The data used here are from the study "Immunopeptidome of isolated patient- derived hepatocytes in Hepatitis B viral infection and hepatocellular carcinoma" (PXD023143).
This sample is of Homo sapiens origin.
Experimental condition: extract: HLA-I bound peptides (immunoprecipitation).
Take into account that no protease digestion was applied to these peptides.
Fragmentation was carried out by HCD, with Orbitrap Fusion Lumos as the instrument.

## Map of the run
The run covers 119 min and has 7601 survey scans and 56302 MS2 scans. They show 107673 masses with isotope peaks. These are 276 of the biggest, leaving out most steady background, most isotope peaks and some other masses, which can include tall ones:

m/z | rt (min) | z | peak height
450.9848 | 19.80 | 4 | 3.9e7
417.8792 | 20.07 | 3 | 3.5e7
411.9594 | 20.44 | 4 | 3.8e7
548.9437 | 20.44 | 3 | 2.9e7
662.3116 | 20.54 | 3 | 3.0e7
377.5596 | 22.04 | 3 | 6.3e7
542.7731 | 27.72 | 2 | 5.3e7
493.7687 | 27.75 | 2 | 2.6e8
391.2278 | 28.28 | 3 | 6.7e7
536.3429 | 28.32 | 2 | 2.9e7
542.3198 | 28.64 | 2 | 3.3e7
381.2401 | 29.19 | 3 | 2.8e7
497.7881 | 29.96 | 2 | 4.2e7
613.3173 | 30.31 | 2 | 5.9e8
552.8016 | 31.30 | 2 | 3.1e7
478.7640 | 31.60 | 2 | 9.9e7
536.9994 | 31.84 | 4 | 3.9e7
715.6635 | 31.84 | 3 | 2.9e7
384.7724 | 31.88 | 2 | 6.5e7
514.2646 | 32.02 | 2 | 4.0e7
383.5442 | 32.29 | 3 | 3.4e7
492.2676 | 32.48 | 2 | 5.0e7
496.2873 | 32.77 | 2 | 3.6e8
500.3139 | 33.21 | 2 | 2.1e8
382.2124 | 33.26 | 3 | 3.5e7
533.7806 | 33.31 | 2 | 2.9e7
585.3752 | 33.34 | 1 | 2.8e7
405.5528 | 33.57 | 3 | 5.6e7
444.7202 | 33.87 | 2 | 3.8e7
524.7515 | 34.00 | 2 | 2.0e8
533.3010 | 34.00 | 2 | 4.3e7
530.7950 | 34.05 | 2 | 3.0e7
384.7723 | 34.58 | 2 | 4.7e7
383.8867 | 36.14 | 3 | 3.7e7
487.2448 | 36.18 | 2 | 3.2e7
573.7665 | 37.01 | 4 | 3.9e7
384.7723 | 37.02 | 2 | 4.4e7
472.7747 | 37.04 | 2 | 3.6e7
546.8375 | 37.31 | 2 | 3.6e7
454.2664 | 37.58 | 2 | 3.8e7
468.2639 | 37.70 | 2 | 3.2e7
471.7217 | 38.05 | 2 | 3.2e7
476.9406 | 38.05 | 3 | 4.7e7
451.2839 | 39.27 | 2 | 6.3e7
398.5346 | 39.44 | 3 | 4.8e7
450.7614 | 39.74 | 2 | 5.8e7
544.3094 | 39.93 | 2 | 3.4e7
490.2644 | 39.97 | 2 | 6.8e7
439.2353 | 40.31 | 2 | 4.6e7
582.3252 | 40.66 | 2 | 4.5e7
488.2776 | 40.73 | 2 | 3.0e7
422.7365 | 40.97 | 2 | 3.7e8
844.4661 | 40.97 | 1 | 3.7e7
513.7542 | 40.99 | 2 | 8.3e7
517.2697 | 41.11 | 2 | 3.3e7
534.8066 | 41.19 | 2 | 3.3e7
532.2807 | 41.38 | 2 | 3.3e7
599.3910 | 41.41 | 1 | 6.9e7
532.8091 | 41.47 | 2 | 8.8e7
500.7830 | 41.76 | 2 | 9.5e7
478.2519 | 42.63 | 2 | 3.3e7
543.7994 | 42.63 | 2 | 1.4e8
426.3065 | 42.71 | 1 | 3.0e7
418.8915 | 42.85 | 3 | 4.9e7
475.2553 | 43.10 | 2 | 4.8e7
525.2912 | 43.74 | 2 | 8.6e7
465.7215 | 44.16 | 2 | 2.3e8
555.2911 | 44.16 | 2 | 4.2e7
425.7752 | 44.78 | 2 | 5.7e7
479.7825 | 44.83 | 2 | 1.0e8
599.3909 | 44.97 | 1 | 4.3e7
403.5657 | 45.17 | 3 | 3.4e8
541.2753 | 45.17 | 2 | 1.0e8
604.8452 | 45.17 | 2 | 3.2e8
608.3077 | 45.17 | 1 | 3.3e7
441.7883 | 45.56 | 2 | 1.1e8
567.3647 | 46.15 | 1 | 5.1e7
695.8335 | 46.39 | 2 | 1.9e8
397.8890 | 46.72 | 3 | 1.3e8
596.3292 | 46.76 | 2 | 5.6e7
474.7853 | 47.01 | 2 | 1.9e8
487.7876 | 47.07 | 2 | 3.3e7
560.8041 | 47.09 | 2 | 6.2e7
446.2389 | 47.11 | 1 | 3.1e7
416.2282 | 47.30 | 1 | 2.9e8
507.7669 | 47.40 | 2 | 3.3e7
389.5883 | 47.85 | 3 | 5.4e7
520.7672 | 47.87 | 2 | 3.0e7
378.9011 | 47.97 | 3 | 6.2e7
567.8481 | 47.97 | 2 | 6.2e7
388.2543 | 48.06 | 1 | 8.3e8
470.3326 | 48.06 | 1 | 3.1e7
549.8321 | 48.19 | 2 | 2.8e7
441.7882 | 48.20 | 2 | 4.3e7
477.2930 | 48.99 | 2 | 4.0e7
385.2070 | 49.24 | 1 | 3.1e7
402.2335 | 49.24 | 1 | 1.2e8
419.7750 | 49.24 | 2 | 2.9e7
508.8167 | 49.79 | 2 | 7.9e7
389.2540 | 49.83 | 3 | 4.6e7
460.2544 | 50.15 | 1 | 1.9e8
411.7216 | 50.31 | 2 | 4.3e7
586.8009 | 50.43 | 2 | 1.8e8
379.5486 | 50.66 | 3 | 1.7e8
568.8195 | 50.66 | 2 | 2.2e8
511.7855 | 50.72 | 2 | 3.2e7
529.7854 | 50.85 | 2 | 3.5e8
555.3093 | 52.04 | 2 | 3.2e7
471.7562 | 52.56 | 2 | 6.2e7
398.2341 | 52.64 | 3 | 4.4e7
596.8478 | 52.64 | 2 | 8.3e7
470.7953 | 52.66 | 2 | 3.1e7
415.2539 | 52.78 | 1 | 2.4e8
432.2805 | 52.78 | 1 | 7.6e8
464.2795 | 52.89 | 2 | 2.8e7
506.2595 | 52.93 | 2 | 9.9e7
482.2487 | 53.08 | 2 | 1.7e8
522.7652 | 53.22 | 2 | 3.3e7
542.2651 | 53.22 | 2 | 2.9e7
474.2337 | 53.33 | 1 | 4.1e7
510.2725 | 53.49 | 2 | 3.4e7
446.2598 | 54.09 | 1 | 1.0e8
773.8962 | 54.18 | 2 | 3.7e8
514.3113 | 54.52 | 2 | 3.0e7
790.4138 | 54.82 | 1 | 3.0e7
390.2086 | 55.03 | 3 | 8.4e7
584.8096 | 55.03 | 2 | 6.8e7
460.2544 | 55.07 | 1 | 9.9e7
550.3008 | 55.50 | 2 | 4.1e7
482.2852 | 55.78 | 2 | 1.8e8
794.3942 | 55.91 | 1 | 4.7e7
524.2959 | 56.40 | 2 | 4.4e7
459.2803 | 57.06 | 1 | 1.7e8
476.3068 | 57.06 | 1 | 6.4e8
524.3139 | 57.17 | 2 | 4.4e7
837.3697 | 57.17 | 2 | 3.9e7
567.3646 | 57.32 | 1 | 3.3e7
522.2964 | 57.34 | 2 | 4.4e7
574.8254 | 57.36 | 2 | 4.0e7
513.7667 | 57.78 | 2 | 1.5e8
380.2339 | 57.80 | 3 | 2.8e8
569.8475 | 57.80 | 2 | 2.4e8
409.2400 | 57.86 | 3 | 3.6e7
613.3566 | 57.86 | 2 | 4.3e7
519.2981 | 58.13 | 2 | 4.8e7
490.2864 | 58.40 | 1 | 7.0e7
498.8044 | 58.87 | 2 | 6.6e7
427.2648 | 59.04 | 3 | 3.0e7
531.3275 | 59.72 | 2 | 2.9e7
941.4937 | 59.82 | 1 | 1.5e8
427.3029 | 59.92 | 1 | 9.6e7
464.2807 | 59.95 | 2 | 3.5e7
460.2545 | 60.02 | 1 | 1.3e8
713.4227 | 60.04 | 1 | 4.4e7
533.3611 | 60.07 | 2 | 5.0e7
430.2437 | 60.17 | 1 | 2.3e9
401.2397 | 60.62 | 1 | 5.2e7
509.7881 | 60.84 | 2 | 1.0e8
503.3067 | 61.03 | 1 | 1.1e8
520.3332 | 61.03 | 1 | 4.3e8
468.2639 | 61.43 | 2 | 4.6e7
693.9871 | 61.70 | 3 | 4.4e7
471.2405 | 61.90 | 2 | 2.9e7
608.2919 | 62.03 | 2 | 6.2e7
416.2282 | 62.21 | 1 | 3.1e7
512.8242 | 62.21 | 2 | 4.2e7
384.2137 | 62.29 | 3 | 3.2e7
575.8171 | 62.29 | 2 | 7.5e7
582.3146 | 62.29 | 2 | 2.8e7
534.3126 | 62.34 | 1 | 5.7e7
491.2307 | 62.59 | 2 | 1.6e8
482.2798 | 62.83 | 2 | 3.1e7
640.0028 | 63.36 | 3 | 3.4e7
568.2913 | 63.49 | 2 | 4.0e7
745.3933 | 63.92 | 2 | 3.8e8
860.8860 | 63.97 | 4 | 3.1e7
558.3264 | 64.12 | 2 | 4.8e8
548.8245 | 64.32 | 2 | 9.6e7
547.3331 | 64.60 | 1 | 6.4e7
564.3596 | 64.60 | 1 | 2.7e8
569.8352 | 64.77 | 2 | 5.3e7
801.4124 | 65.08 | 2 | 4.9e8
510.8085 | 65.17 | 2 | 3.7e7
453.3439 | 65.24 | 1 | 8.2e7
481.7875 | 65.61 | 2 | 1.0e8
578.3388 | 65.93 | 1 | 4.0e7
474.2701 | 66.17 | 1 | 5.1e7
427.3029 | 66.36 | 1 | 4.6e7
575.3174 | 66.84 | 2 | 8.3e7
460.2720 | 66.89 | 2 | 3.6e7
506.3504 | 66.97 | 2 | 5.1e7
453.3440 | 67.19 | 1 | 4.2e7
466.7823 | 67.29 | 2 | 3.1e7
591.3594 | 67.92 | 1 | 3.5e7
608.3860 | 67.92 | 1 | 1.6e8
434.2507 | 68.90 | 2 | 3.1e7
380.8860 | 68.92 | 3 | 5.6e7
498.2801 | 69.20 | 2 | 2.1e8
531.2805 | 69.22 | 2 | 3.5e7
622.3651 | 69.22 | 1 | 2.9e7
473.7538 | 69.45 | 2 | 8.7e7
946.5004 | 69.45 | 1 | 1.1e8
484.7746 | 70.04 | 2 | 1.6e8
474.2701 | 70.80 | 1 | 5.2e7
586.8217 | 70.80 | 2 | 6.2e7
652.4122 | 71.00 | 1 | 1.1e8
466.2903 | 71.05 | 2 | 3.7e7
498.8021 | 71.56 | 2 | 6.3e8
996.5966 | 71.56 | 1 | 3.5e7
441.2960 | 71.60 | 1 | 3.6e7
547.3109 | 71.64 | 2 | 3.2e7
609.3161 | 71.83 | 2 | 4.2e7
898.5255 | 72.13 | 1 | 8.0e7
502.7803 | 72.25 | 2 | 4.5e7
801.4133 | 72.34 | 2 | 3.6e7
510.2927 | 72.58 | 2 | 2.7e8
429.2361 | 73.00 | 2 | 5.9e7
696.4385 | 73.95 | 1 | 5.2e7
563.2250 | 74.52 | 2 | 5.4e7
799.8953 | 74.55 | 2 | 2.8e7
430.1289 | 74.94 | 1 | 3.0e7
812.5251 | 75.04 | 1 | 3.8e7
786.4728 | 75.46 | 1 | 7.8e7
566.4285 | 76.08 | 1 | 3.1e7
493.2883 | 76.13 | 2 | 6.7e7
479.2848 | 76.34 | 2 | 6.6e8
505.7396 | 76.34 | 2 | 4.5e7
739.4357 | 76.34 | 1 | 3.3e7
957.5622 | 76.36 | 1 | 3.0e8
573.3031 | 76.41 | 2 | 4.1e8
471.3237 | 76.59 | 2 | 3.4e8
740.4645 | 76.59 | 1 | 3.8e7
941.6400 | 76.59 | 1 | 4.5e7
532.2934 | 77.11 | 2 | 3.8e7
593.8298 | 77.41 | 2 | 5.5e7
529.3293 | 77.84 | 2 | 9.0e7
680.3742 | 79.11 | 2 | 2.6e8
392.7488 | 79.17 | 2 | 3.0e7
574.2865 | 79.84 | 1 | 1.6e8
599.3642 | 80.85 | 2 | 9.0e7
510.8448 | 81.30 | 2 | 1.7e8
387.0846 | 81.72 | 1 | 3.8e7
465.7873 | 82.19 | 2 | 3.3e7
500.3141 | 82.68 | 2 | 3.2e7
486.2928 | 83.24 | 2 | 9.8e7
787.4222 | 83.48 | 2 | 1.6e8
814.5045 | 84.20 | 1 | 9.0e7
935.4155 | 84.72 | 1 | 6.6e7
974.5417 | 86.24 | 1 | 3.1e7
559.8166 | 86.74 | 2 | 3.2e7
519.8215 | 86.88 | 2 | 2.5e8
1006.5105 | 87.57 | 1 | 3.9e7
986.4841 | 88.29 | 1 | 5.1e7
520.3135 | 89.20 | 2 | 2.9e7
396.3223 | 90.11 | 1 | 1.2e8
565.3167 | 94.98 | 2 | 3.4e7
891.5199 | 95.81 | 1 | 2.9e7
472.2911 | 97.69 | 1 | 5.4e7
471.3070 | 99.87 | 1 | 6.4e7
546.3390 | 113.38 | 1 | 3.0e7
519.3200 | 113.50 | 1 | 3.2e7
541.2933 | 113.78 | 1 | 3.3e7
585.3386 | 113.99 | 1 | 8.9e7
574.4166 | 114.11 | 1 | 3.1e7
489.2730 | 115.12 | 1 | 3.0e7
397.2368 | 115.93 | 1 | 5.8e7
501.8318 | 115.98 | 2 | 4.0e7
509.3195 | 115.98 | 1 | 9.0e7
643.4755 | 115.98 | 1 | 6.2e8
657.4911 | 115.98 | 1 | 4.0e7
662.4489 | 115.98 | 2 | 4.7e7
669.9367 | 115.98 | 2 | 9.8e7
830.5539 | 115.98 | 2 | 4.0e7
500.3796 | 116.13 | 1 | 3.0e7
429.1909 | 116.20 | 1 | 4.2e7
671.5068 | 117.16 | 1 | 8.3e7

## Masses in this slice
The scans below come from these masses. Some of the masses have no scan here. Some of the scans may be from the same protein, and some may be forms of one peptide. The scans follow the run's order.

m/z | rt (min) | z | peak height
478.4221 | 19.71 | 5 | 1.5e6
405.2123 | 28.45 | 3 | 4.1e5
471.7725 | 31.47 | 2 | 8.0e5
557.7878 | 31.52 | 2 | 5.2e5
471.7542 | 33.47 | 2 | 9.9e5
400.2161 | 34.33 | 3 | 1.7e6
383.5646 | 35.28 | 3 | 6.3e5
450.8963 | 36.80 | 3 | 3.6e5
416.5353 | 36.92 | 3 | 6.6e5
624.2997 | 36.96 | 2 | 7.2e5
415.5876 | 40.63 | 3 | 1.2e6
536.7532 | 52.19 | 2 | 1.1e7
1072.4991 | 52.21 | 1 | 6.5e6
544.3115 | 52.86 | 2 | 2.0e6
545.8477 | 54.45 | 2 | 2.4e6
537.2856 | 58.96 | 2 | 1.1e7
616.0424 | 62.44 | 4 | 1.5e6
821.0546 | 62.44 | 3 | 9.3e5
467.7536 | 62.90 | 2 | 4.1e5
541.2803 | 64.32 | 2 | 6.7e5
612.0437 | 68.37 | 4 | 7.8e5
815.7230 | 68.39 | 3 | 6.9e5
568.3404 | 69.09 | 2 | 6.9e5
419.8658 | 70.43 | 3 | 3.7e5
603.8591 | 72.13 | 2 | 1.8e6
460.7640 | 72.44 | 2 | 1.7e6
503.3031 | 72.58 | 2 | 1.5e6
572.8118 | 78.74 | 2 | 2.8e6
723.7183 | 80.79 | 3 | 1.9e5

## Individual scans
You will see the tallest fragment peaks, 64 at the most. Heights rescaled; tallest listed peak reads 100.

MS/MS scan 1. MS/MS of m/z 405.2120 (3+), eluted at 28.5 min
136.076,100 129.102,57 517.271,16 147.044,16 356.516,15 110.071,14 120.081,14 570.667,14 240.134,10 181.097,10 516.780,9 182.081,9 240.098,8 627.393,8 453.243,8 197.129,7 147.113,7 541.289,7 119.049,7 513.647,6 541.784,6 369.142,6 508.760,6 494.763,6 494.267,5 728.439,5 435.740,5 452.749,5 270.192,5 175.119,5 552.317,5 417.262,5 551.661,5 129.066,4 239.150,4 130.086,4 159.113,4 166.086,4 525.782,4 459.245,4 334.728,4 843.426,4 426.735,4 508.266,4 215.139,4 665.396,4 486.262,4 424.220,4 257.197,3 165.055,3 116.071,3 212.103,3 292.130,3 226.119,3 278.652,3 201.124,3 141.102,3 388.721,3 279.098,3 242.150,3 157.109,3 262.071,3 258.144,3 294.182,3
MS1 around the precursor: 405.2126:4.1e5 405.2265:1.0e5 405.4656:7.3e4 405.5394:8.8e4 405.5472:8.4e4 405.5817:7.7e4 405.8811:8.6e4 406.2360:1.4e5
Labelled peaks: 136.076 imm(Y) | 182.081 y1 | 279.098 y2-NH3 | 292.130 b2 | 388.721 y6-H2O(2+) | 424.220 y3 | 452.749 y7-H2O(2+) | 453.243 y7-NH3(2+) | 508.266 b8-NH3(2+) | 516.780 b8(2+) | 517.271 y8-NH3(2+) | 525.782 y8(2+) | 552.317 y4 | 665.396 y5
Top hit: YQQELKKNY (near certain)
Protein: Dedicator of cytokinesis protein 8 (DOCK8, Q8NF50)

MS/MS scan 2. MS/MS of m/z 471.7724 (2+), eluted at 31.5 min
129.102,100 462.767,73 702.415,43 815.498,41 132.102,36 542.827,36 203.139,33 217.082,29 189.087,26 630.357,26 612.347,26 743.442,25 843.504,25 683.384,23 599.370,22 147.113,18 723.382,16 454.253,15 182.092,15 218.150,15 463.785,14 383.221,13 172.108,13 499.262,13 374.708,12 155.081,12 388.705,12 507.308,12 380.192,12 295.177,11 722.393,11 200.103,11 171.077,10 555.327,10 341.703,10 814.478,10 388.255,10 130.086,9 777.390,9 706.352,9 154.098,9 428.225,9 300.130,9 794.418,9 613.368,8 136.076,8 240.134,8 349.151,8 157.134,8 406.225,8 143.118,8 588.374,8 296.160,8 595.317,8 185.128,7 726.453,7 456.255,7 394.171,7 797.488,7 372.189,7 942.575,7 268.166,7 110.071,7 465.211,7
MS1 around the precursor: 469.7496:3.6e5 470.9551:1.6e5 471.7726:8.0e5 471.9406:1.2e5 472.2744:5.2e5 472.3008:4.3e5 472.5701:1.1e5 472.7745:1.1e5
Labelled peaks: 132.102 y1 | 172.108 a2 | 182.092 b2-H2O | 185.128 y2-H2O | 200.103 b2 | 203.139 y2 | 295.177 b3-H2O | 296.160 b3-NH3 | 300.130 int NGQ | 406.225 b8(2+) | 428.225 int KNGQ | 462.767 p-H2O(2+) | 555.327 b5 | 595.317 b6-NH3 | 612.347 b6 | 630.357 y6 | 722.393 b7-H2O | 723.382 b7-NH3 | 743.442 y7 | 794.418 b8-NH3 | 814.478 y8
Top hit: QAIKNGQAL (near certain)
Protein: Microtubule-actin cross-linking factor 1, isoforms 1/2/3/4/5 (MACF1, Q9UPN3)
Apparently also in the isolation window: KLNTVGIAK (2+, m/z 472.30): 147.113 y1 | 218.150 y2 | 388.255 y4 | 588.374 y6 | 613.368 b6 | 702.415 y7 | 726.453 b7 | 797.488 b8 | 815.498 y8

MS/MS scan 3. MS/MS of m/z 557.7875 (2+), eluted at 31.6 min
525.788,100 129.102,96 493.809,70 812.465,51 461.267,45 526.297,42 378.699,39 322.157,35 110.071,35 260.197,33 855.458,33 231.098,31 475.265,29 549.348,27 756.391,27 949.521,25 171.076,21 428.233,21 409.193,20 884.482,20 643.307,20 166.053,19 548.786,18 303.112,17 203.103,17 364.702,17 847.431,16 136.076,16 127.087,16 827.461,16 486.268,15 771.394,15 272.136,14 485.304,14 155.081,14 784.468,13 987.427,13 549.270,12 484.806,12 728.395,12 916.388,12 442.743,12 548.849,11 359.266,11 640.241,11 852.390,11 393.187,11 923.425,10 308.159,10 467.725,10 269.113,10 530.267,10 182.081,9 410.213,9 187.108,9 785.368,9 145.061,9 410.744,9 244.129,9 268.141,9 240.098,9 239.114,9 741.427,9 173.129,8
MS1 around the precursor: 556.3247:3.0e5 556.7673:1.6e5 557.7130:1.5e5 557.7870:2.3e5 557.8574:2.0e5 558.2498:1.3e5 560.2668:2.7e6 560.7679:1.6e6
Labelled peaks: 110.071 imm(H) | 166.053 y1 | 203.103 a2 | 231.098 b2 | 239.114 y2-CH4SO | 303.112 y2 | 410.744 y7-CH4SO(2+) | 442.743 y7(2+) | 475.265 b8(2+) | 525.788 p-CH4SO(2+) | 548.786 p-H2O(2+) | 549.270 p-NH3(2+) | 741.427 b6 | 771.394 y6 | 784.468 a7 | 812.465 b7 | 884.482 y7 | 949.521 b8
Top hit: TELLRQAHM(+15.99) (near certain)
Protein: A-kinase anchor protein 9 (AKAP9, Q99996)

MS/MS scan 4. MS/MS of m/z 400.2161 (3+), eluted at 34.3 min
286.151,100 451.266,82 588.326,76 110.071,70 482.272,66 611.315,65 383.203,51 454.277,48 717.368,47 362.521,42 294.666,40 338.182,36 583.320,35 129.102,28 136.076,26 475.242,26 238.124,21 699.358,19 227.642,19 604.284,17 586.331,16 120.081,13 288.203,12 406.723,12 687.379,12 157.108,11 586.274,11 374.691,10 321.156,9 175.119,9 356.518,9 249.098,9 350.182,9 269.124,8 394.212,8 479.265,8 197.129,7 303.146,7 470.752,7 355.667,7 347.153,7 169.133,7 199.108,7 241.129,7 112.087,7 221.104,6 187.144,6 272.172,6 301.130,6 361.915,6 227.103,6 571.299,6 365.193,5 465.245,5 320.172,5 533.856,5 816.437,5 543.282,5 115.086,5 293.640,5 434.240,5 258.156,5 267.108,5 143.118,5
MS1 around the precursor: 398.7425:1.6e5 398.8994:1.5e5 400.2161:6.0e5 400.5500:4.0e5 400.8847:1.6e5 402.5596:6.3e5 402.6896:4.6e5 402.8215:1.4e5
Labelled peaks: 110.071 imm(H) | 112.087 imm(R-NH3) | 136.076 imm(Y) | 169.133 int PV-CO | 197.129 int PV | 199.108 int EP-CO | 227.103 int EP | 249.098 int EH-H2O | 258.156 a2 | 267.108 int EH | 269.124 b2-NH3 | 286.151 b2 | 288.203 y2 | 294.666 y4(2+) | 301.130 int HY | 320.172 int YR | 350.182 y5-H2O(2+) | 365.193 b3-H2O | 374.691 b6(2+) | 383.203 b3 | 394.212 p-H2O(3+) | 434.240 y3-NH3 | 451.266 y3 | 454.277 a4 | 465.245 b4-NH3 | 482.272 b4 | 571.299 y4-NH3 | 583.320 a5 | 586.274 int EHYR | 588.326 y4 | 611.315 b5 | 699.358 y5-H2O | 717.368 y5 | 816.437 y6
Top hit: REPVEHYRL (near certain)
Protein: Lysoplasmalogenase TMEM86A (TMEM86A, Q8N2M4)

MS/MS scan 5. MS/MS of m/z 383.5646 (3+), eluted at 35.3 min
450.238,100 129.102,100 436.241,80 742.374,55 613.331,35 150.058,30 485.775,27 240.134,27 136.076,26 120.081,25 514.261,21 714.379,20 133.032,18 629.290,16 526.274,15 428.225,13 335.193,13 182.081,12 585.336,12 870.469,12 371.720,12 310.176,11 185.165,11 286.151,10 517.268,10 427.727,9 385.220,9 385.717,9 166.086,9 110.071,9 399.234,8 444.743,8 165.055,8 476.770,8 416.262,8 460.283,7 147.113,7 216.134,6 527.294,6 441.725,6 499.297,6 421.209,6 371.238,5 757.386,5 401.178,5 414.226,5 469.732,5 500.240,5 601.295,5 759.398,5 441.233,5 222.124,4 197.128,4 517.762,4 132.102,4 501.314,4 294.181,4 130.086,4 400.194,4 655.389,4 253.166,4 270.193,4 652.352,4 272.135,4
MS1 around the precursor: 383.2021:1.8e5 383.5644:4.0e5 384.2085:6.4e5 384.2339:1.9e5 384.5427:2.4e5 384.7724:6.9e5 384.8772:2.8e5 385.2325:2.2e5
Labelled peaks: 120.081 imm(F) | 166.086 y1 | 286.151 b2 | 294.181 y2 | 371.238 a3 | 399.234 b3 | 499.297 a4 | 527.294 b4 | 655.389 b5
Top hit: RELQKLSKF (very likely)
Protein: Aurora kinase A (AURKA, O14965)

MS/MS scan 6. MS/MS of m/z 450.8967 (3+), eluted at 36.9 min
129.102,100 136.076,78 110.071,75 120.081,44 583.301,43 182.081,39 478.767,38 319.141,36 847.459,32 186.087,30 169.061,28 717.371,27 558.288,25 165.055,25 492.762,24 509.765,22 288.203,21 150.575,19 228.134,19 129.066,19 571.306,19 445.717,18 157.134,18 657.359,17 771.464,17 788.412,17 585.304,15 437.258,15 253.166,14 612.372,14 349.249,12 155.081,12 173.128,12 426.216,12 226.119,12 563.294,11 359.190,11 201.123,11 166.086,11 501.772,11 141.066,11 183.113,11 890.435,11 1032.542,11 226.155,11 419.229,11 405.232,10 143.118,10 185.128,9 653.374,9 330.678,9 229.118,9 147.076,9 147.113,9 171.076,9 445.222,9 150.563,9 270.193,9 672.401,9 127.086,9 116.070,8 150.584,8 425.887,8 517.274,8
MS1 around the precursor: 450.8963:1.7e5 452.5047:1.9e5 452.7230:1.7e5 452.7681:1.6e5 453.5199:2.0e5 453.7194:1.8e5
Labelled peaks: 110.071 imm(H) | 120.081 imm(F) | 136.076 imm(Y) | 169.061 b2-NH3 | 182.081 y1 | 186.087 b2 | 319.141 y2 | 445.222 p-NH3(3+) | 445.717 y7(2+) | 509.765 y8(2+) | 583.301 y9(2+) | 585.304 b10(2+) | 788.412 b7 | 890.435 y7 | 1032.542 b9
Top hit: GQFKGRNIMHY (near certain)
Protein: Nuclear receptor subfamily 1 group D member 2 (NR1D2, Q14995)

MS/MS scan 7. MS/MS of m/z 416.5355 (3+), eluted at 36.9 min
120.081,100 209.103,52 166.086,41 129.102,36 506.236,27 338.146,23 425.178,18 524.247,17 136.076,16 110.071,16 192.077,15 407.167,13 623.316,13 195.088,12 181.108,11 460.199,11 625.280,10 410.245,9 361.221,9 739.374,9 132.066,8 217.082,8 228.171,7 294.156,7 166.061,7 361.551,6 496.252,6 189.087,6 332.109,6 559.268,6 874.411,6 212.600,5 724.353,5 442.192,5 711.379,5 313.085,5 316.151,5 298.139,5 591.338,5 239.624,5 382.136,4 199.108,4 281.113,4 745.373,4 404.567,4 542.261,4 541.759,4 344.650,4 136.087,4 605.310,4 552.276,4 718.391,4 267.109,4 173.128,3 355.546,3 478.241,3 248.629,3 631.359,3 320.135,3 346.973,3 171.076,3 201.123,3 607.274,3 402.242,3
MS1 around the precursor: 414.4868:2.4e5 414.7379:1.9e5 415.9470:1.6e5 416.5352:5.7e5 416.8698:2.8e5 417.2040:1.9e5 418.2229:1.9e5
Labelled peaks: 110.071 imm(H) | 120.081 imm(F) | 166.086 y1 | 181.108 a2 | 189.087 int ES-CO | 209.103 b2 | 217.082 int ES | 228.171 int VK | 267.109 int HE | 281.113 y2 | 298.139 int ESV-H2O | 316.151 int ESV | 320.135 b3-H2O | 332.109 int SED | 338.146 b3 | 407.167 b4-H2O | 425.178 b4 | 496.252 a5 | 506.236 b5-H2O | 524.247 b5 | 541.759 b10(2+) | 542.261 b10(2+) isotope | 605.310 b6-H2O | 607.274 y5-H2O | 623.316 b6 | 625.280 y5 | 724.353 y6
Top hit: AHESVVKSEDF (near certain)
Protein: Cytochrome c oxidase subunit 4 isoform 1, mitochondrial (COX4I1, P13073)

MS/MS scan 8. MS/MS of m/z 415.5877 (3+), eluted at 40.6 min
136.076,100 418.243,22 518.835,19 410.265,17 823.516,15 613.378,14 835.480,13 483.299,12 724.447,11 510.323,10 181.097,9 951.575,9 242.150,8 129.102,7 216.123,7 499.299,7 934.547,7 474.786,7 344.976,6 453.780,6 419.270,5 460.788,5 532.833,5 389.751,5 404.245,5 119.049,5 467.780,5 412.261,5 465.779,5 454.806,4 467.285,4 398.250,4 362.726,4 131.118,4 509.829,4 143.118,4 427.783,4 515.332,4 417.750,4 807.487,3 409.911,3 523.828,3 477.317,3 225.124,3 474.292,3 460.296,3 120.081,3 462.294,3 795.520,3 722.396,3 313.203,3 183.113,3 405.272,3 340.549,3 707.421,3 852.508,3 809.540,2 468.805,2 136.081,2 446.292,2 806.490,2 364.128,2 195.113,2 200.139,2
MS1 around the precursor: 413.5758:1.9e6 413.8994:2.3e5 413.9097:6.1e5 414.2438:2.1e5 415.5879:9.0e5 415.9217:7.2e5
Labelled peaks: 136.076 imm(Y) | 181.097 y1 | 242.150 int QL | 362.726 b7(2+) | 409.911 p-NH3(3+) | 417.750 b8-H2O(2+) | 418.243 b8-NH3(2+) | 474.292 b9-H2O(2+) | 474.786 b9-NH3(2+) | 483.299 b9(2+) | 523.828 b10-H2O(2+) | 532.833 b10(2+) | 707.421 b7-NH3 | 724.447 b7 | 835.480 b8-NH3 | 852.508 b8
Top hit: ATLPRKGQLVY-(-0.98) (toss-up)
Protein: Protein FAM171B (FAM171B, Q6P995), if the peptide is right

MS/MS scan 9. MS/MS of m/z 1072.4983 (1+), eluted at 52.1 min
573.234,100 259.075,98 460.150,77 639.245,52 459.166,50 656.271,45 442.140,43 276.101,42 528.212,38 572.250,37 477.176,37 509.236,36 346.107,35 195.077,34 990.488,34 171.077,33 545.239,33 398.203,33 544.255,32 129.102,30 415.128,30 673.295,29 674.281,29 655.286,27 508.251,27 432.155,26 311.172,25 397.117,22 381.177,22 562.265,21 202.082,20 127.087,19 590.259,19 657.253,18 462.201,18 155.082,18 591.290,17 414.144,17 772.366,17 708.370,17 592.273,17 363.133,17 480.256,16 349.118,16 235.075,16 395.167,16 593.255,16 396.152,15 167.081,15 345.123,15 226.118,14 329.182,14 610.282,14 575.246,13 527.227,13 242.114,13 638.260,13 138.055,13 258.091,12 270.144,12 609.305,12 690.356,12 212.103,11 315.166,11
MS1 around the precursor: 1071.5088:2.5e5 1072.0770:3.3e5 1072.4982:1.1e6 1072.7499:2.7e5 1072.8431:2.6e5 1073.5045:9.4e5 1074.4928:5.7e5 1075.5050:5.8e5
Labelled peaks: 212.103 b2-CH4SO | 276.101 b2 | 311.172 int NIT-H2O | 315.166 int SNI | 329.182 int NIT | 349.118 int M(+15.99)SN | 363.133 b3 | 459.166 b4-H2O | 460.150 b4-NH3 | 462.201 int M(+15.99)SNI | 477.176 b4 | 562.265 a5 | 572.250 b5-H2O | 573.234 b5-NH3 | 590.259 b5 | 673.295 b6-H2O | 674.281 b6-NH3 | 772.366 b7-H2O
Top hit: QM(+15.99)SNITVTY (near certain)
Protein: Small nuclear ribonucleoprotein Sm D3 (SNRPD3, P62318)

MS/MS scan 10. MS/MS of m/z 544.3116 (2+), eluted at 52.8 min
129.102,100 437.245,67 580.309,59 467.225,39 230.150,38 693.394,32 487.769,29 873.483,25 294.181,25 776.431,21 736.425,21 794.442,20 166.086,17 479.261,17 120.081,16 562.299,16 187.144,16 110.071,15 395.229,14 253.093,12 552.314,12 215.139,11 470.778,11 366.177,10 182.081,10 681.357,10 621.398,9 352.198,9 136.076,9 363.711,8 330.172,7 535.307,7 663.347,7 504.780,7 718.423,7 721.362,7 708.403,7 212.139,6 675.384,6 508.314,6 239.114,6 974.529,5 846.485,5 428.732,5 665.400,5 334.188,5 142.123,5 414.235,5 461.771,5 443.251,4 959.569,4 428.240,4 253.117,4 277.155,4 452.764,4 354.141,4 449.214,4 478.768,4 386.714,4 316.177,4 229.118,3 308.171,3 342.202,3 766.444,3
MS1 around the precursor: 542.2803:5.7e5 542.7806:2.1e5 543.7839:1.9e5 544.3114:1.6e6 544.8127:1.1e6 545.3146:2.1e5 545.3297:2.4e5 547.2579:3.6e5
Labelled peaks: 110.071 imm(H) | 120.081 imm(F) | 166.086 y1 | 187.144 a2 | 212.139 int TK-H2O | 215.139 b2 | 229.118 int DI | 230.150 int TK | 239.114 int TH | 253.093 int HD | 277.155 y2-NH3 | 294.181 y2 | 334.188 b3-H2O | 342.202 int DII | 352.198 b3 | 354.141 int THD | 366.177 int HDI | 395.229 y3 | 428.240 y7-H2O(2+) | 428.732 y7-NH3(2+) | 437.245 y7(2+) | 443.251 int DIIT | 449.214 b4-H2O | 452.764 b8-H2O(2+) | 461.771 b8(2+) | 467.225 b4 | 478.768 y8-H2O(2+) | 479.261 int HDII | 487.769 y8(2+) | 508.314 y4 | 535.307 p-H2O(2+) | 552.314 a5 | 562.299 b5-H2O | 580.309 b5 | 621.398 y5 | 665.400 a6 | 675.384 b6-H2O | 693.394 b6 | 736.425 y6 | 766.444 a7 | 776.431 b7-H2O | 794.442 b7 | 873.483 y7 | 974.529 y8
Top hit: LTHDIITKF (near certain)
Protein: Alpha-1-antitrypsin (SERPINA1, P01009)

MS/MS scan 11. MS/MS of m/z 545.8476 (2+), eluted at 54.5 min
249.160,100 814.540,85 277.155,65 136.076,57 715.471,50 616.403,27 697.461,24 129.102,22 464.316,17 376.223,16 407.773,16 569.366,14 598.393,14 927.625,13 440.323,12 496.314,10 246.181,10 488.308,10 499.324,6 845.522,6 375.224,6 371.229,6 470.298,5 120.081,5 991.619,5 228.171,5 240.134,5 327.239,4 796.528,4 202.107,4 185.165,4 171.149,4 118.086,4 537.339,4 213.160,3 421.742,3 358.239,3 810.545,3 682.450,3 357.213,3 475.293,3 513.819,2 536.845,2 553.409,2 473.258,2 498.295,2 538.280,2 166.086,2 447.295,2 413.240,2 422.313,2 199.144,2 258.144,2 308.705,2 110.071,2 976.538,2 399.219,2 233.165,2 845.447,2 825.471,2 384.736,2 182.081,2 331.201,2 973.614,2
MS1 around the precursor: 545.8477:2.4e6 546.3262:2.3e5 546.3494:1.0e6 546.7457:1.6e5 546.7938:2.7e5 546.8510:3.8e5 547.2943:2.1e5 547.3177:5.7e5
Labelled peaks: 118.086 y1 | 136.076 imm(Y) | 171.149 int VV-CO | 185.165 int LV-CO | 199.144 int VV | 213.160 int LV | 228.171 y2-H2O | 240.134 int EK-H2O | 246.181 y2 | 249.160 a2 | 258.144 int EK | 277.155 b2 | 308.705 y5(2+) | 327.239 int VVK | 357.213 y3-H2O | 358.239 y6(2+) | 371.229 int KIE | 375.224 y3 | 376.223 b3 | 407.773 y7(2+) | 440.323 int LVVK | 447.295 a4 | 464.316 y8(2+) | 470.298 y4-H2O | 475.293 b4 | 488.308 y4 | 499.324 int KIEK | 536.845 p-H2O(2+) | 537.339 p-NH3(2+) | 598.393 y5-H2O | 616.403 y5 | 697.461 y6-H2O | 715.471 y6 | 796.528 y7-H2O | 814.540 y7 | 927.625 y8 | 973.614 b8
Top hit: YLVVKIEKV (near certain)
Protein: Dedicator of cytokinesis protein 8 (DOCK8, Q8NF50)

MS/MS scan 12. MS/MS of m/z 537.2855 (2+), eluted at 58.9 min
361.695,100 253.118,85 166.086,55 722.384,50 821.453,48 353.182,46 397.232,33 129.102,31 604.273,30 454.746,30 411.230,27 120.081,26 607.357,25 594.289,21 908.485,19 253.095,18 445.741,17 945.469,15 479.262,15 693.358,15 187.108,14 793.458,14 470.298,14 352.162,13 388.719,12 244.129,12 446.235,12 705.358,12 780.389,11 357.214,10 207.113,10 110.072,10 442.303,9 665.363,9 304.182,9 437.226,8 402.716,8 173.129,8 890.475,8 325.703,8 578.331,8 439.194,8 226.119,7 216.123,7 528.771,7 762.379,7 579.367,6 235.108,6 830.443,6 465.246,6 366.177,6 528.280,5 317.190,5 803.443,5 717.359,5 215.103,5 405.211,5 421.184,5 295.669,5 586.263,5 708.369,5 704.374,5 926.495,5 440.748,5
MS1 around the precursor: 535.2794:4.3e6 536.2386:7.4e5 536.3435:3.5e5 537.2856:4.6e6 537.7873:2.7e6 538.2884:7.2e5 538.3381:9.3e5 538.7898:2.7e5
Labelled peaks: 110.072 imm(H) | 120.081 imm(F) | 166.086 y1 | 187.108 int VS | 215.103 int DV | 226.119 b2-H2O | 235.108 y2-H2O | 244.129 b2 | 253.095 int HD | 253.118 y2 | 295.669 b5-NH3(2+) | 304.182 b5(2+) | 352.162 int HDV | 353.182 b6-NH3(2+) | 357.214 b3 | 361.695 b6(2+) | 366.177 int IHD | 402.716 b7-NH3(2+) | 411.230 b7(2+) | 439.194 int HDVS | 442.303 a4 | 445.741 b8-H2O(2+) | 446.235 b8-NH3(2+) | 454.746 b8(2+) | 465.246 int IHDV | 470.298 b4 | 479.262 int DLIH | 528.280 p-H2O(2+) | 528.771 p-NH3(2+) | 586.263 y5-H2O | 604.273 y5 | 607.357 b5 | 704.374 b6-H2O | 705.358 b6-NH3 | 717.359 y6 | 722.384 b6 | 793.458 a7 | 803.443 b7-H2O | 821.453 b7 | 830.443 y7 | 890.475 b8-H2O | 908.485 b8 | 945.469 y8
Top hit: KDLIHDVSF (near certain)
Protein: Nucleoporin SEH1 (SEH1L, Q96EE3)

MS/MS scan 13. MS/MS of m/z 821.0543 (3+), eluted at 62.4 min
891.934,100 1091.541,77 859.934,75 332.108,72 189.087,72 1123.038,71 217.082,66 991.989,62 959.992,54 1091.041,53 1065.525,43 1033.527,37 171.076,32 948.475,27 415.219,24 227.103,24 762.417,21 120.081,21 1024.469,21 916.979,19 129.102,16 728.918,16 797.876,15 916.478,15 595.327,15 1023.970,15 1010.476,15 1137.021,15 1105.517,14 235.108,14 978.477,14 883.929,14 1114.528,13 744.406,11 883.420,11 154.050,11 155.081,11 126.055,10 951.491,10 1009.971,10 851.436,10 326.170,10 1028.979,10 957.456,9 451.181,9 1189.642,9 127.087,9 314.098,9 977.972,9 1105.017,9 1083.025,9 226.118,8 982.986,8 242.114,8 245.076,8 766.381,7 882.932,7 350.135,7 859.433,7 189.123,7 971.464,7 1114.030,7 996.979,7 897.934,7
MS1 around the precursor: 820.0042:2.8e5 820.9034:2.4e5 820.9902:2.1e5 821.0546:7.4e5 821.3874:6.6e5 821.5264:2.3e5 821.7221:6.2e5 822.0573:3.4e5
Labelled peaks: 120.081 imm(F) | 189.087 a2 | 189.123 y2 | 217.082 b2 | 227.103 int PE | 235.108 int FS | 245.076 int ED | 314.098 b3-H2O | 326.170 int PEV | 332.108 b3 | 350.135 int DFS | 415.219 y4 | 595.327 y10(2+) | 744.406 y7-H2O | 762.417 y7 | 859.433 y8-H2O | 859.934 y15-CH4SO(2+) | 882.932 y15-H2O(2+) | 883.420 y15-NH3(2+) | 883.929 y15-NH3(2+) isotope | 891.934 y15(2+) | 916.478 y16-CH4SO(2+) | 916.979 y16-CH4SO(2+) isotope | 948.475 y16(2+) | 959.992 y17-CH4SO(2+) | 982.986 y17-H2O(2+) | 991.989 y17(2+) | 1023.970 b17(2+) | 1024.469 b17(2+) isotope | 1033.527 y18-CH4SO(2+) | 1065.525 y18(2+) | 1091.041 y19-CH4SO(2+) | 1091.541 y19-CH4SO(2+) isotope | 1114.030 y19-H2O(2+) | 1114.528 y19-NH3(2+) | 1123.038 y19(2+) | 1137.021 b19(2+) | 1189.642 y10
Top hit: SEDFSLPAYM(+15.99)DRRDHPLPEVA (near certain)
Protein: Cytochrome c oxidase subunit 4 isoform 1, mitochondrial (COX4I1, P13073)

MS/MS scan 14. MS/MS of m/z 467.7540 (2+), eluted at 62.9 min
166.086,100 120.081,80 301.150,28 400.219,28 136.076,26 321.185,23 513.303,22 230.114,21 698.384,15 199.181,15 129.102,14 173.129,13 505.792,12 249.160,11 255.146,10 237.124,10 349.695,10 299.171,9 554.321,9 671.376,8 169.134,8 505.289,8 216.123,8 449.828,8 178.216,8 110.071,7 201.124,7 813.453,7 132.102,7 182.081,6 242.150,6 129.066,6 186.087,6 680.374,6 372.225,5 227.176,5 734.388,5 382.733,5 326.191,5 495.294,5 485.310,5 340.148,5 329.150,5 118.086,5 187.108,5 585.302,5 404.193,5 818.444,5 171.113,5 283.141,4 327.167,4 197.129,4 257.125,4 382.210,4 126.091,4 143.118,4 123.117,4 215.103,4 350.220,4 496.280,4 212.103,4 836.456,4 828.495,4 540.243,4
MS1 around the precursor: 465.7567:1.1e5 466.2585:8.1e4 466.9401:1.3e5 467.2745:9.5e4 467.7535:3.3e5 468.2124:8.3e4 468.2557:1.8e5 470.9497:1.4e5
Labelled peaks: 120.081 imm(F) | 129.066 int GA | 143.118 int AV-CO | 166.086 y1 | 171.113 int AV | 186.087 int QG | 212.103 b2-H2O | 230.114 b2 | 237.124 y2 | 242.150 int IQ | 257.125 int QGA | 283.141 b3-H2O | 299.171 int QAV | 301.150 b3 | 372.225 a4 | 382.210 b4-H2O | 400.219 b4 | 404.193 y4-H2O | 485.310 a5 | 495.294 b5-H2O | 496.280 b5-NH3 | 513.303 b5 | 680.374 b7-H2O | 698.384 b7
Top hit: TQAVIQGAF (near certain)
Protein: Upstream stimulatory factor 1 (USF1, P22415)

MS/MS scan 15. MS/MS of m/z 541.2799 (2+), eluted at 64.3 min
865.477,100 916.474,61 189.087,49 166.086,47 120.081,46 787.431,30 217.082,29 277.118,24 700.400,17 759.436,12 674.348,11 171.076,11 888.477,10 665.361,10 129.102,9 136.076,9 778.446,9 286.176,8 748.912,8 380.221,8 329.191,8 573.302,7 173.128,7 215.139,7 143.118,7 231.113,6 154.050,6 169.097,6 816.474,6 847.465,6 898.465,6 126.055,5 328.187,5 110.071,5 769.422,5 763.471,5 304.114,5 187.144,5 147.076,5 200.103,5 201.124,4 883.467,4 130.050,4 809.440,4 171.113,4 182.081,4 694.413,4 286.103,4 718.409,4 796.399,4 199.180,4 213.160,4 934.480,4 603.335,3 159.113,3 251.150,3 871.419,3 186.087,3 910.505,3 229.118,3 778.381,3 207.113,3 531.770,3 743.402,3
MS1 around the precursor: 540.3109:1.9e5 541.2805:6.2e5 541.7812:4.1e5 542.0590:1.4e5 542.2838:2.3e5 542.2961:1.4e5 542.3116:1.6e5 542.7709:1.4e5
Labelled peaks: 120.081 imm(F) | 166.086 y1 | 173.128 int SL-CO | 187.144 int TL-CO | 189.087 a2 | 201.124 int SL | 215.139 int TL | 217.082 b2 | 277.118 y2-H2O | 286.103 b3-H2O | 304.114 b3 | 573.302 b5 | 665.361 y5 | 674.348 b6 | 759.436 a7 | 769.422 b7-H2O | 778.446 y6 | 787.431 b7 | 847.465 y7-H2O | 865.477 y7 | 888.477 a8 | 898.465 b8-H2O | 916.474 b8
Top hit: SESLRTLEF (near certain)
Protein: Toll-like receptor 7 (TLR7, Q9NYK1)

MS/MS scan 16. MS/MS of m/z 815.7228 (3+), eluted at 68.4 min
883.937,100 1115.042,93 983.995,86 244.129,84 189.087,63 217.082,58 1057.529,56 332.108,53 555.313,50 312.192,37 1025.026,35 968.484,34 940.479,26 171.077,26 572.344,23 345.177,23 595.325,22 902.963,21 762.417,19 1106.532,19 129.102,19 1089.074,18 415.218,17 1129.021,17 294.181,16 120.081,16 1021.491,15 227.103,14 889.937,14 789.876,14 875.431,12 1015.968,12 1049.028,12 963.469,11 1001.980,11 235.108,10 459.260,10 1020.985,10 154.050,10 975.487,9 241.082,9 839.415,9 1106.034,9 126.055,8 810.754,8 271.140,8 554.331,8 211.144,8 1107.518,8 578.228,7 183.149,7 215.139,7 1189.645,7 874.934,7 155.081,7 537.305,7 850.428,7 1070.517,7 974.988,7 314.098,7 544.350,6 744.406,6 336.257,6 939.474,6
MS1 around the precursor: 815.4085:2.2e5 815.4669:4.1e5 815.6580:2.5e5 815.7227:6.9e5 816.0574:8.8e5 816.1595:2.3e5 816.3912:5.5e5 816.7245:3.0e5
Compared with scan 13, the neutral mass is about 15.99 Da lighter. Recurring here: scan 13's b2, b3, y4, y7, y10 and y10(2+). Moved by the same mass, divided by the ion's charge: scan 13's b17(2+) to 1015.968, b19(2+) to 1129.021, y15(2+) to 883.937, y16(2+) to 940.479, y17(2+) to 983.995.
Labelled peaks: 120.081 imm(F) | 183.149 int LP-CO | 189.087 a2 | 211.144 int LP | 217.082 b2 | 227.103 int PE | 235.108 int FS | 314.098 b3-H2O | 332.108 b3 | 415.218 y4 | 578.228 int PAYMD | 595.325 y10(2+) | 744.406 y7-H2O | 762.417 y7 | 874.934 y15-H2O(2+) | 875.431 y15-NH3(2+) | 883.937 y15(2+) | 940.479 y16(2+) | 974.988 y17-H2O(2+) | 975.487 y17-NH3(2+) | 983.995 y17(2+) | 1015.968 b17(2+) | 1057.529 y18(2+) | 1106.034 y19-H2O(2+) | 1106.532 y19-NH3(2+) | 1115.042 y19(2+) | 1129.021 b19(2+) | 1189.645 y10
Top hit: SEDFSLPAYMDRRDHPLPEVA (very likely)
Protein: Cytochrome c oxidase subunit 4 isoform 1, mitochondrial (COX4I1, P13073)

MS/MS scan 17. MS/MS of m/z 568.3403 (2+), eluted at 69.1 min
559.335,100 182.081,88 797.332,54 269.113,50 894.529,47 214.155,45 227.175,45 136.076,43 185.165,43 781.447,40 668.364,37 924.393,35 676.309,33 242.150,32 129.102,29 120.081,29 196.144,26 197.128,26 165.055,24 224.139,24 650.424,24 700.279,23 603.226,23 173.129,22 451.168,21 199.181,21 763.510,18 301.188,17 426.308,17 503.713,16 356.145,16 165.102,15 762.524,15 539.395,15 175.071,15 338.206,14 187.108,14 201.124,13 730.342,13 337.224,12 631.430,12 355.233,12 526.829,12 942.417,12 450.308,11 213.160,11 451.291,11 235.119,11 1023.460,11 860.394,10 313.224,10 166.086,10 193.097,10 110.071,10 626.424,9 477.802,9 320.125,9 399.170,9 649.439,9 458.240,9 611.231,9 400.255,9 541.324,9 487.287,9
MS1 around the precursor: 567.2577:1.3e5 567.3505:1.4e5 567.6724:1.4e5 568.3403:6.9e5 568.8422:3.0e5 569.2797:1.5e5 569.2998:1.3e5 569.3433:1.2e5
Labelled peaks: 136.076 imm(Y) | 173.129 int IS-CO | 175.071 int SS | 182.081 y1 | 199.181 int LI-CO | 201.124 int IS | 214.155 a2 | 224.139 b2-H2O | 227.175 int LI | 242.150 b2 | 269.113 y2 | 313.224 int LKA | 337.224 b3-H2O | 338.206 b3-NH3 | 355.233 b3 | 356.145 y3 | 400.255 int KAIS | 426.308 int ILKA | 450.308 b4-H2O | 451.291 b4-NH3 | 477.802 b9(2+) | 559.335 p-H2O(2+) | 649.439 b6-H2O | 650.424 b6-NH3 | 668.364 y6 | 762.524 b7-H2O | 763.510 b7-NH3 | 781.447 y7 | 894.529 y8
Top hit: QLILKAISSY (near certain)
Protein: Core histone macro-H2A.1 (MACROH2A1, O75367)

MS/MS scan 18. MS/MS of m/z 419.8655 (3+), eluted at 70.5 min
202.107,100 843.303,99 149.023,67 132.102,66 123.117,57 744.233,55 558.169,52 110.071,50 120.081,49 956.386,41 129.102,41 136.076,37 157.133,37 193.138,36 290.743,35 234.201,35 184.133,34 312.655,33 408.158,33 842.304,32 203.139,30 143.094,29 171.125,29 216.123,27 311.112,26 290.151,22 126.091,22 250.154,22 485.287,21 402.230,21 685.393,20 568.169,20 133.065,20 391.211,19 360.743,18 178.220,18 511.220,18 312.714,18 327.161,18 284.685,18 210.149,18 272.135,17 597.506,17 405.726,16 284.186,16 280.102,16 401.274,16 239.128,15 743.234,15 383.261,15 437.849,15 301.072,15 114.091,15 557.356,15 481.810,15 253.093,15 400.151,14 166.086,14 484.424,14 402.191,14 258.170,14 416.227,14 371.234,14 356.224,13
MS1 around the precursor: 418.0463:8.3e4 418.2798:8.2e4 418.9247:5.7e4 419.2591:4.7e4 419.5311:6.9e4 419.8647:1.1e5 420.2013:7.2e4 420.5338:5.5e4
Labelled peaks: nothing assigned
Top hit: no confident match

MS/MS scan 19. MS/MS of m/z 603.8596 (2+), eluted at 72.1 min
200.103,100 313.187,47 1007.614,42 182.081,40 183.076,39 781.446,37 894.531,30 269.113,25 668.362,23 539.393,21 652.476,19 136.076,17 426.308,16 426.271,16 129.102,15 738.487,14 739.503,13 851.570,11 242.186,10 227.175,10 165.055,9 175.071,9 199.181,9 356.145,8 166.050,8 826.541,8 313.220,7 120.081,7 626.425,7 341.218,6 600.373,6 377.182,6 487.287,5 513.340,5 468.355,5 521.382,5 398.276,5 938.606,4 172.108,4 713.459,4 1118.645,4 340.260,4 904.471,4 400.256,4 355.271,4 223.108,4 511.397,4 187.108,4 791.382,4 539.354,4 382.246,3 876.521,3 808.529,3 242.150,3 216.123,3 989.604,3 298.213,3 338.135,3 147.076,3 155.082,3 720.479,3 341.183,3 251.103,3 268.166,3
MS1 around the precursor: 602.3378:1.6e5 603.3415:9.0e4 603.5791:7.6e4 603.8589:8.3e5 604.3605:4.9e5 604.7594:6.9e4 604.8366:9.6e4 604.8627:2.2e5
Relative to scan 17, the neutral mass is about 71.04 Da heavier. Recurring here: scan 17's y1, y2, y3, y6, y7 and y8. Shifted by that mass: scan 17's b2 to 313.187 (b3 here), b3 to 426.271 (b4 here).
Labelled peaks: 136.076 imm(Y) | 147.076 int SS-CO | 172.108 a2 | 175.071 int SS | 182.081 y1 | 183.076 b2-NH3 | 199.181 int LI-CO | 200.103 b2 | 227.175 int LI | 242.150 int QL | 242.186 int LK | 251.103 y2-H2O | 269.113 y2 | 313.187 b3 | 338.135 y3-H2O | 340.260 int LIL | 355.271 int ILK | 356.145 y3 | 398.276 a4 | 400.256 int KAIS | 426.271 b4 | 426.308 int ILKA | 468.355 int LILK | 539.354 b5 | 668.362 y6 | 720.479 b7-H2O | 738.487 b7 | 781.446 y7 | 851.570 b8 | 876.521 y8-H2O | 894.531 y8 | 938.606 b9 | 989.604 y9-H2O | 1007.614 y9 | 1118.645 y10-NH3
Top hit: AQLILKAISSY (near certain)
Protein: Core histone macro-H2A.1 (MACROH2A1, O75367)

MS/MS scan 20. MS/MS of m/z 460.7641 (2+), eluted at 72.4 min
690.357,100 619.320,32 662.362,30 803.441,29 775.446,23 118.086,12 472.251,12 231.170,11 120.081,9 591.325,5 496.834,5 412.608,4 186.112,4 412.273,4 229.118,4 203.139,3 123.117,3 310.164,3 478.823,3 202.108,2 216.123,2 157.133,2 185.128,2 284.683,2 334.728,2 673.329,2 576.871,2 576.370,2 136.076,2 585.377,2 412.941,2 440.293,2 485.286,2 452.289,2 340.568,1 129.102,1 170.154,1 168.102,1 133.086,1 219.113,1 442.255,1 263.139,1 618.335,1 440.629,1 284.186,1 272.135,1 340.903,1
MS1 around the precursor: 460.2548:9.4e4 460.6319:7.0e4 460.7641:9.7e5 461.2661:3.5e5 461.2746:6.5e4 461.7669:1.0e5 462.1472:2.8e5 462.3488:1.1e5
Labelled peaks: 118.086 y1 | 120.081 imm(F) | 157.133 int AL-CO | 185.128 int AL | 219.113 int FA | 231.170 y2 | 272.135 b2 | 310.164 b5(2+) | 472.251 b4 | 591.325 a5 | 619.320 b5 | 662.362 a6 | 673.329 b6-NH3 | 690.357 b6 | 775.446 a7 | 803.441 b7
Top hit: RDTVFALV (near certain)
Protein: Alpha-1-antitrypsin (SERPINA1, P01009)

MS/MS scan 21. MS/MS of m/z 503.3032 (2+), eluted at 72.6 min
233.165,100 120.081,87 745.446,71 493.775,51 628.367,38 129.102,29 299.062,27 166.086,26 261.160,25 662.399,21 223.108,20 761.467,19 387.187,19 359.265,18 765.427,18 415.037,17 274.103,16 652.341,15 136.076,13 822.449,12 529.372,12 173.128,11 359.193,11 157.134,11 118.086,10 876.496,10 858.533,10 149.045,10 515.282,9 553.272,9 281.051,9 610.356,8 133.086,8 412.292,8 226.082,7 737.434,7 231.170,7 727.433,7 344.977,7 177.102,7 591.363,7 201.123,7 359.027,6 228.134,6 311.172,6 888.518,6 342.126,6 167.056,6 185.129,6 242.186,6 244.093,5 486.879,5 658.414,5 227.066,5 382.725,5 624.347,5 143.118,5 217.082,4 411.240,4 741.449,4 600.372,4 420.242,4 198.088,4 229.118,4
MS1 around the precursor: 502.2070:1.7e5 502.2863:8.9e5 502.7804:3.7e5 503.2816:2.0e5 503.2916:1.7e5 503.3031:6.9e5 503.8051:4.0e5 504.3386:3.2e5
Labelled peaks: 118.086 y1 | 120.081 imm(F) | 231.170 y2 | 233.165 a2 | 261.160 b2 | 274.103 int SEG | 359.265 y3 | 387.187 int LSEG | 412.292 int GLKL | 529.372 y5 | 658.414 y6 | 727.433 y7-H2O | 745.446 y7 | 858.533 y8 | 888.518 b8
Top hit: FLSEGLKLV (near certain)
Protein: Alpha-1-antitrypsin (SERPINA1, P01009)
Apparently also in the isolation window: QDVARVLGF (2+, m/z 502.78): 166.086 y1 | 223.108 y2 | 244.093 b2 | 591.363 y5 | 662.399 y6 | 761.467 y7 | 876.496 y8

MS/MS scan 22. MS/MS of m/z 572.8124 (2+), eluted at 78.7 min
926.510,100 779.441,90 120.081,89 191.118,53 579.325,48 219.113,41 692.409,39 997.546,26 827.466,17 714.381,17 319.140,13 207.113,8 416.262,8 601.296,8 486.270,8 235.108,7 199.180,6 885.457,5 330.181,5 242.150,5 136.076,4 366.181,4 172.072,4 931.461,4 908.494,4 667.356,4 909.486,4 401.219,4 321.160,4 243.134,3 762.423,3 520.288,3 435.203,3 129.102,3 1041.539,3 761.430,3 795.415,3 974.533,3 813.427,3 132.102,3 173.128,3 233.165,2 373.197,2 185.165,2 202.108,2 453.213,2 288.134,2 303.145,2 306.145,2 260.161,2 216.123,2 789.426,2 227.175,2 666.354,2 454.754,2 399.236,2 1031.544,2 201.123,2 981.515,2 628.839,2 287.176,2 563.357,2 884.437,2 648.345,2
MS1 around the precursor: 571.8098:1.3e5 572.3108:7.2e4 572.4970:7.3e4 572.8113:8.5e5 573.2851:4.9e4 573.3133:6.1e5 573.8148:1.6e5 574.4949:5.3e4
Labelled peaks: 120.081 imm(F) | 132.102 y1 | 136.076 imm(Y) | 173.128 int SL-CO | 191.118 a2 | 201.123 int SL | 207.113 int FS-CO | 219.113 b2 | 235.108 int FS | 242.150 y2-H2O | 243.134 y2-NH3 | 260.161 y2 | 288.134 int AFS-H2O | 306.145 int AFS | 366.181 b3 | 399.236 y3-NH3 | 416.262 y3 | 435.203 b4-H2O | 453.213 b4 | 454.754 y7-H2O(2+) | 520.288 int SLYR | 579.325 y4 | 692.409 y5 | 761.430 y6-H2O | 779.441 y6 | 885.457 b7 | 908.494 y7-H2O | 909.486 y7-NH3 | 926.510 y7 | 997.546 y8
Top hit: FAFSLYRQL (near certain)
Protein: Alpha-1-antitrypsin (SERPINA1, P01009)

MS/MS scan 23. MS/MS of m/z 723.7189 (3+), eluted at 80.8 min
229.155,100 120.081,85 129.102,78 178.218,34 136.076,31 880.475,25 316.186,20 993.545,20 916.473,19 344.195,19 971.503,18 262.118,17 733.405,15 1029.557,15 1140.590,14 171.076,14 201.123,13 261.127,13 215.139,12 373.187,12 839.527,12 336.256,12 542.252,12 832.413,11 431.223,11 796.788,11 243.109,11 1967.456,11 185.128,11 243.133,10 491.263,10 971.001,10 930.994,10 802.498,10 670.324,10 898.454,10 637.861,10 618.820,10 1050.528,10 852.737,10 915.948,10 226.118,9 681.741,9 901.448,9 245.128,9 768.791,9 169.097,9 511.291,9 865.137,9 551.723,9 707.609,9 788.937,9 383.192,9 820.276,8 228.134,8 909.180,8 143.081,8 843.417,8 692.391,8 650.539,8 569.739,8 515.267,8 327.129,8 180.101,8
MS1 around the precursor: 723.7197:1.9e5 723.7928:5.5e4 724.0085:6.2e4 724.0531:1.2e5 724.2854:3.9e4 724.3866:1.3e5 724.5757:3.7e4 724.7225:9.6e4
Labelled peaks: 120.081 imm(F) | 229.155 y2 | 262.118 b2 | 316.186 y3 | 344.195 int PFV | 373.187 b3-NH3 | 431.223 int NTKS | 491.263 int PFVF | 733.405 b6 | 880.475 b7 | 916.473 y8 | 971.001 b16(2+) | 971.503 b16(2+) isotope | 1029.557 y9 | 1140.590 b9
Top hit: FNKPFVFLM(+15.99)IEQNTKSPL (very likely)
Protein: Alpha-1-antitrypsin (SERPINA1, P01009)

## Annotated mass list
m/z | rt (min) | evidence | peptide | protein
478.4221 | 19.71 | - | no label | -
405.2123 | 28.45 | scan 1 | YQQELKKNY | DOCK8
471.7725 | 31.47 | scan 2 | QAIKNGQAL | MACF1
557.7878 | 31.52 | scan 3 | TELLRQAHM(+15.99) | AKAP9
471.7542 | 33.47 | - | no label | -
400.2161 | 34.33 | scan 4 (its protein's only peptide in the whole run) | REPVEHYRL | TMEM86A (rests on one peptide)
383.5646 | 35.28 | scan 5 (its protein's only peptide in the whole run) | RELQKLSKF | AURKA (rests on one peptide)
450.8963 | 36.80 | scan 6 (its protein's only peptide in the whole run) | GQFKGRNIMHY | NR1D2 (rests on one peptide)
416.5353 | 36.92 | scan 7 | AHESVVKSEDF | COX4I1
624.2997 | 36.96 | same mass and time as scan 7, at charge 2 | AHESVVKSEDF | COX4I1
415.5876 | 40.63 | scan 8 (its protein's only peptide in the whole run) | ATLPRKGQLVY-(-0.98) (uncertain) | FAM171B, if the peptide is right (rests on one peptide)
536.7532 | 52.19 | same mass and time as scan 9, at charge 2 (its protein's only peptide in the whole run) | QM(+15.99)SNITVTY | SNRPD3 (rests on one peptide)
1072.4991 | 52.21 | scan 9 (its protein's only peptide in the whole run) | QM(+15.99)SNITVTY | SNRPD3 (rests on one peptide)
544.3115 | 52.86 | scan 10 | LTHDIITKF | SERPINA1
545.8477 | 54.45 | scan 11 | YLVVKIEKV | DOCK8
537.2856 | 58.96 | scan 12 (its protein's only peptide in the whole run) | KDLIHDVSF | SEH1L (rests on one peptide)
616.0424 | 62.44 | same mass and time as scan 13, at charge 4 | SEDFSLPAYM(+15.99)DRRDHPLPEVA | COX4I1
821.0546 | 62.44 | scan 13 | SEDFSLPAYM(+15.99)DRRDHPLPEVA | COX4I1
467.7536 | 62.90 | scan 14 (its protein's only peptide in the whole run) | TQAVIQGAF | USF1 (rests on one peptide)
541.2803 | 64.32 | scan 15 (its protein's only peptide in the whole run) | SESLRTLEF | TLR7 (rests on one peptide)
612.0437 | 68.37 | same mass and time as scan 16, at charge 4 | SEDFSLPAYMDRRDHPLPEVA | COX4I1
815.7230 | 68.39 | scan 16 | SEDFSLPAYMDRRDHPLPEVA | COX4I1
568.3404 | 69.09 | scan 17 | QLILKAISSY | MACROH2A1
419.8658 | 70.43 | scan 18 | no label | -
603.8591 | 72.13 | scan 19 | AQLILKAISSY | MACROH2A1
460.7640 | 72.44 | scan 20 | RDTVFALV | SERPINA1
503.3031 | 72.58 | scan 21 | FLSEGLKLV | SERPINA1
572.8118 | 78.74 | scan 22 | FAFSLYRQL | SERPINA1
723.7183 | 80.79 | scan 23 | FNKPFVFLM(+15.99)IEQNTKSPL | SERPINA1

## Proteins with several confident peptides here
- Scans 1 and 11: 2 peptides of Dedicator of cytokinesis protein 8 (DOCK8, Q8NF50). These scans cover residues 344-352 and 2042-2050 of its 2099 residues.
- Scans 7, 13 and 16: 2 peptides of Cytochrome c oxidase subunit 4 isoform 1, mitochondrial (COX4I1, P13073). These scans cover residues 23-50 of its 169 residues.
- Scans 10, 20, 21, 22 and 23: 5 peptides of Alpha-1-antitrypsin (SERPINA1, P01009). These scans cover residues 57-65, 143-151, 202-209, 291-299 and 390-407 of its 418 residues.
- Scans 17 and 19: 2 peptides of Core histone macro-H2A.1 (MACROH2A1, O75367). These scans cover residues 324-334 of its 369 residues.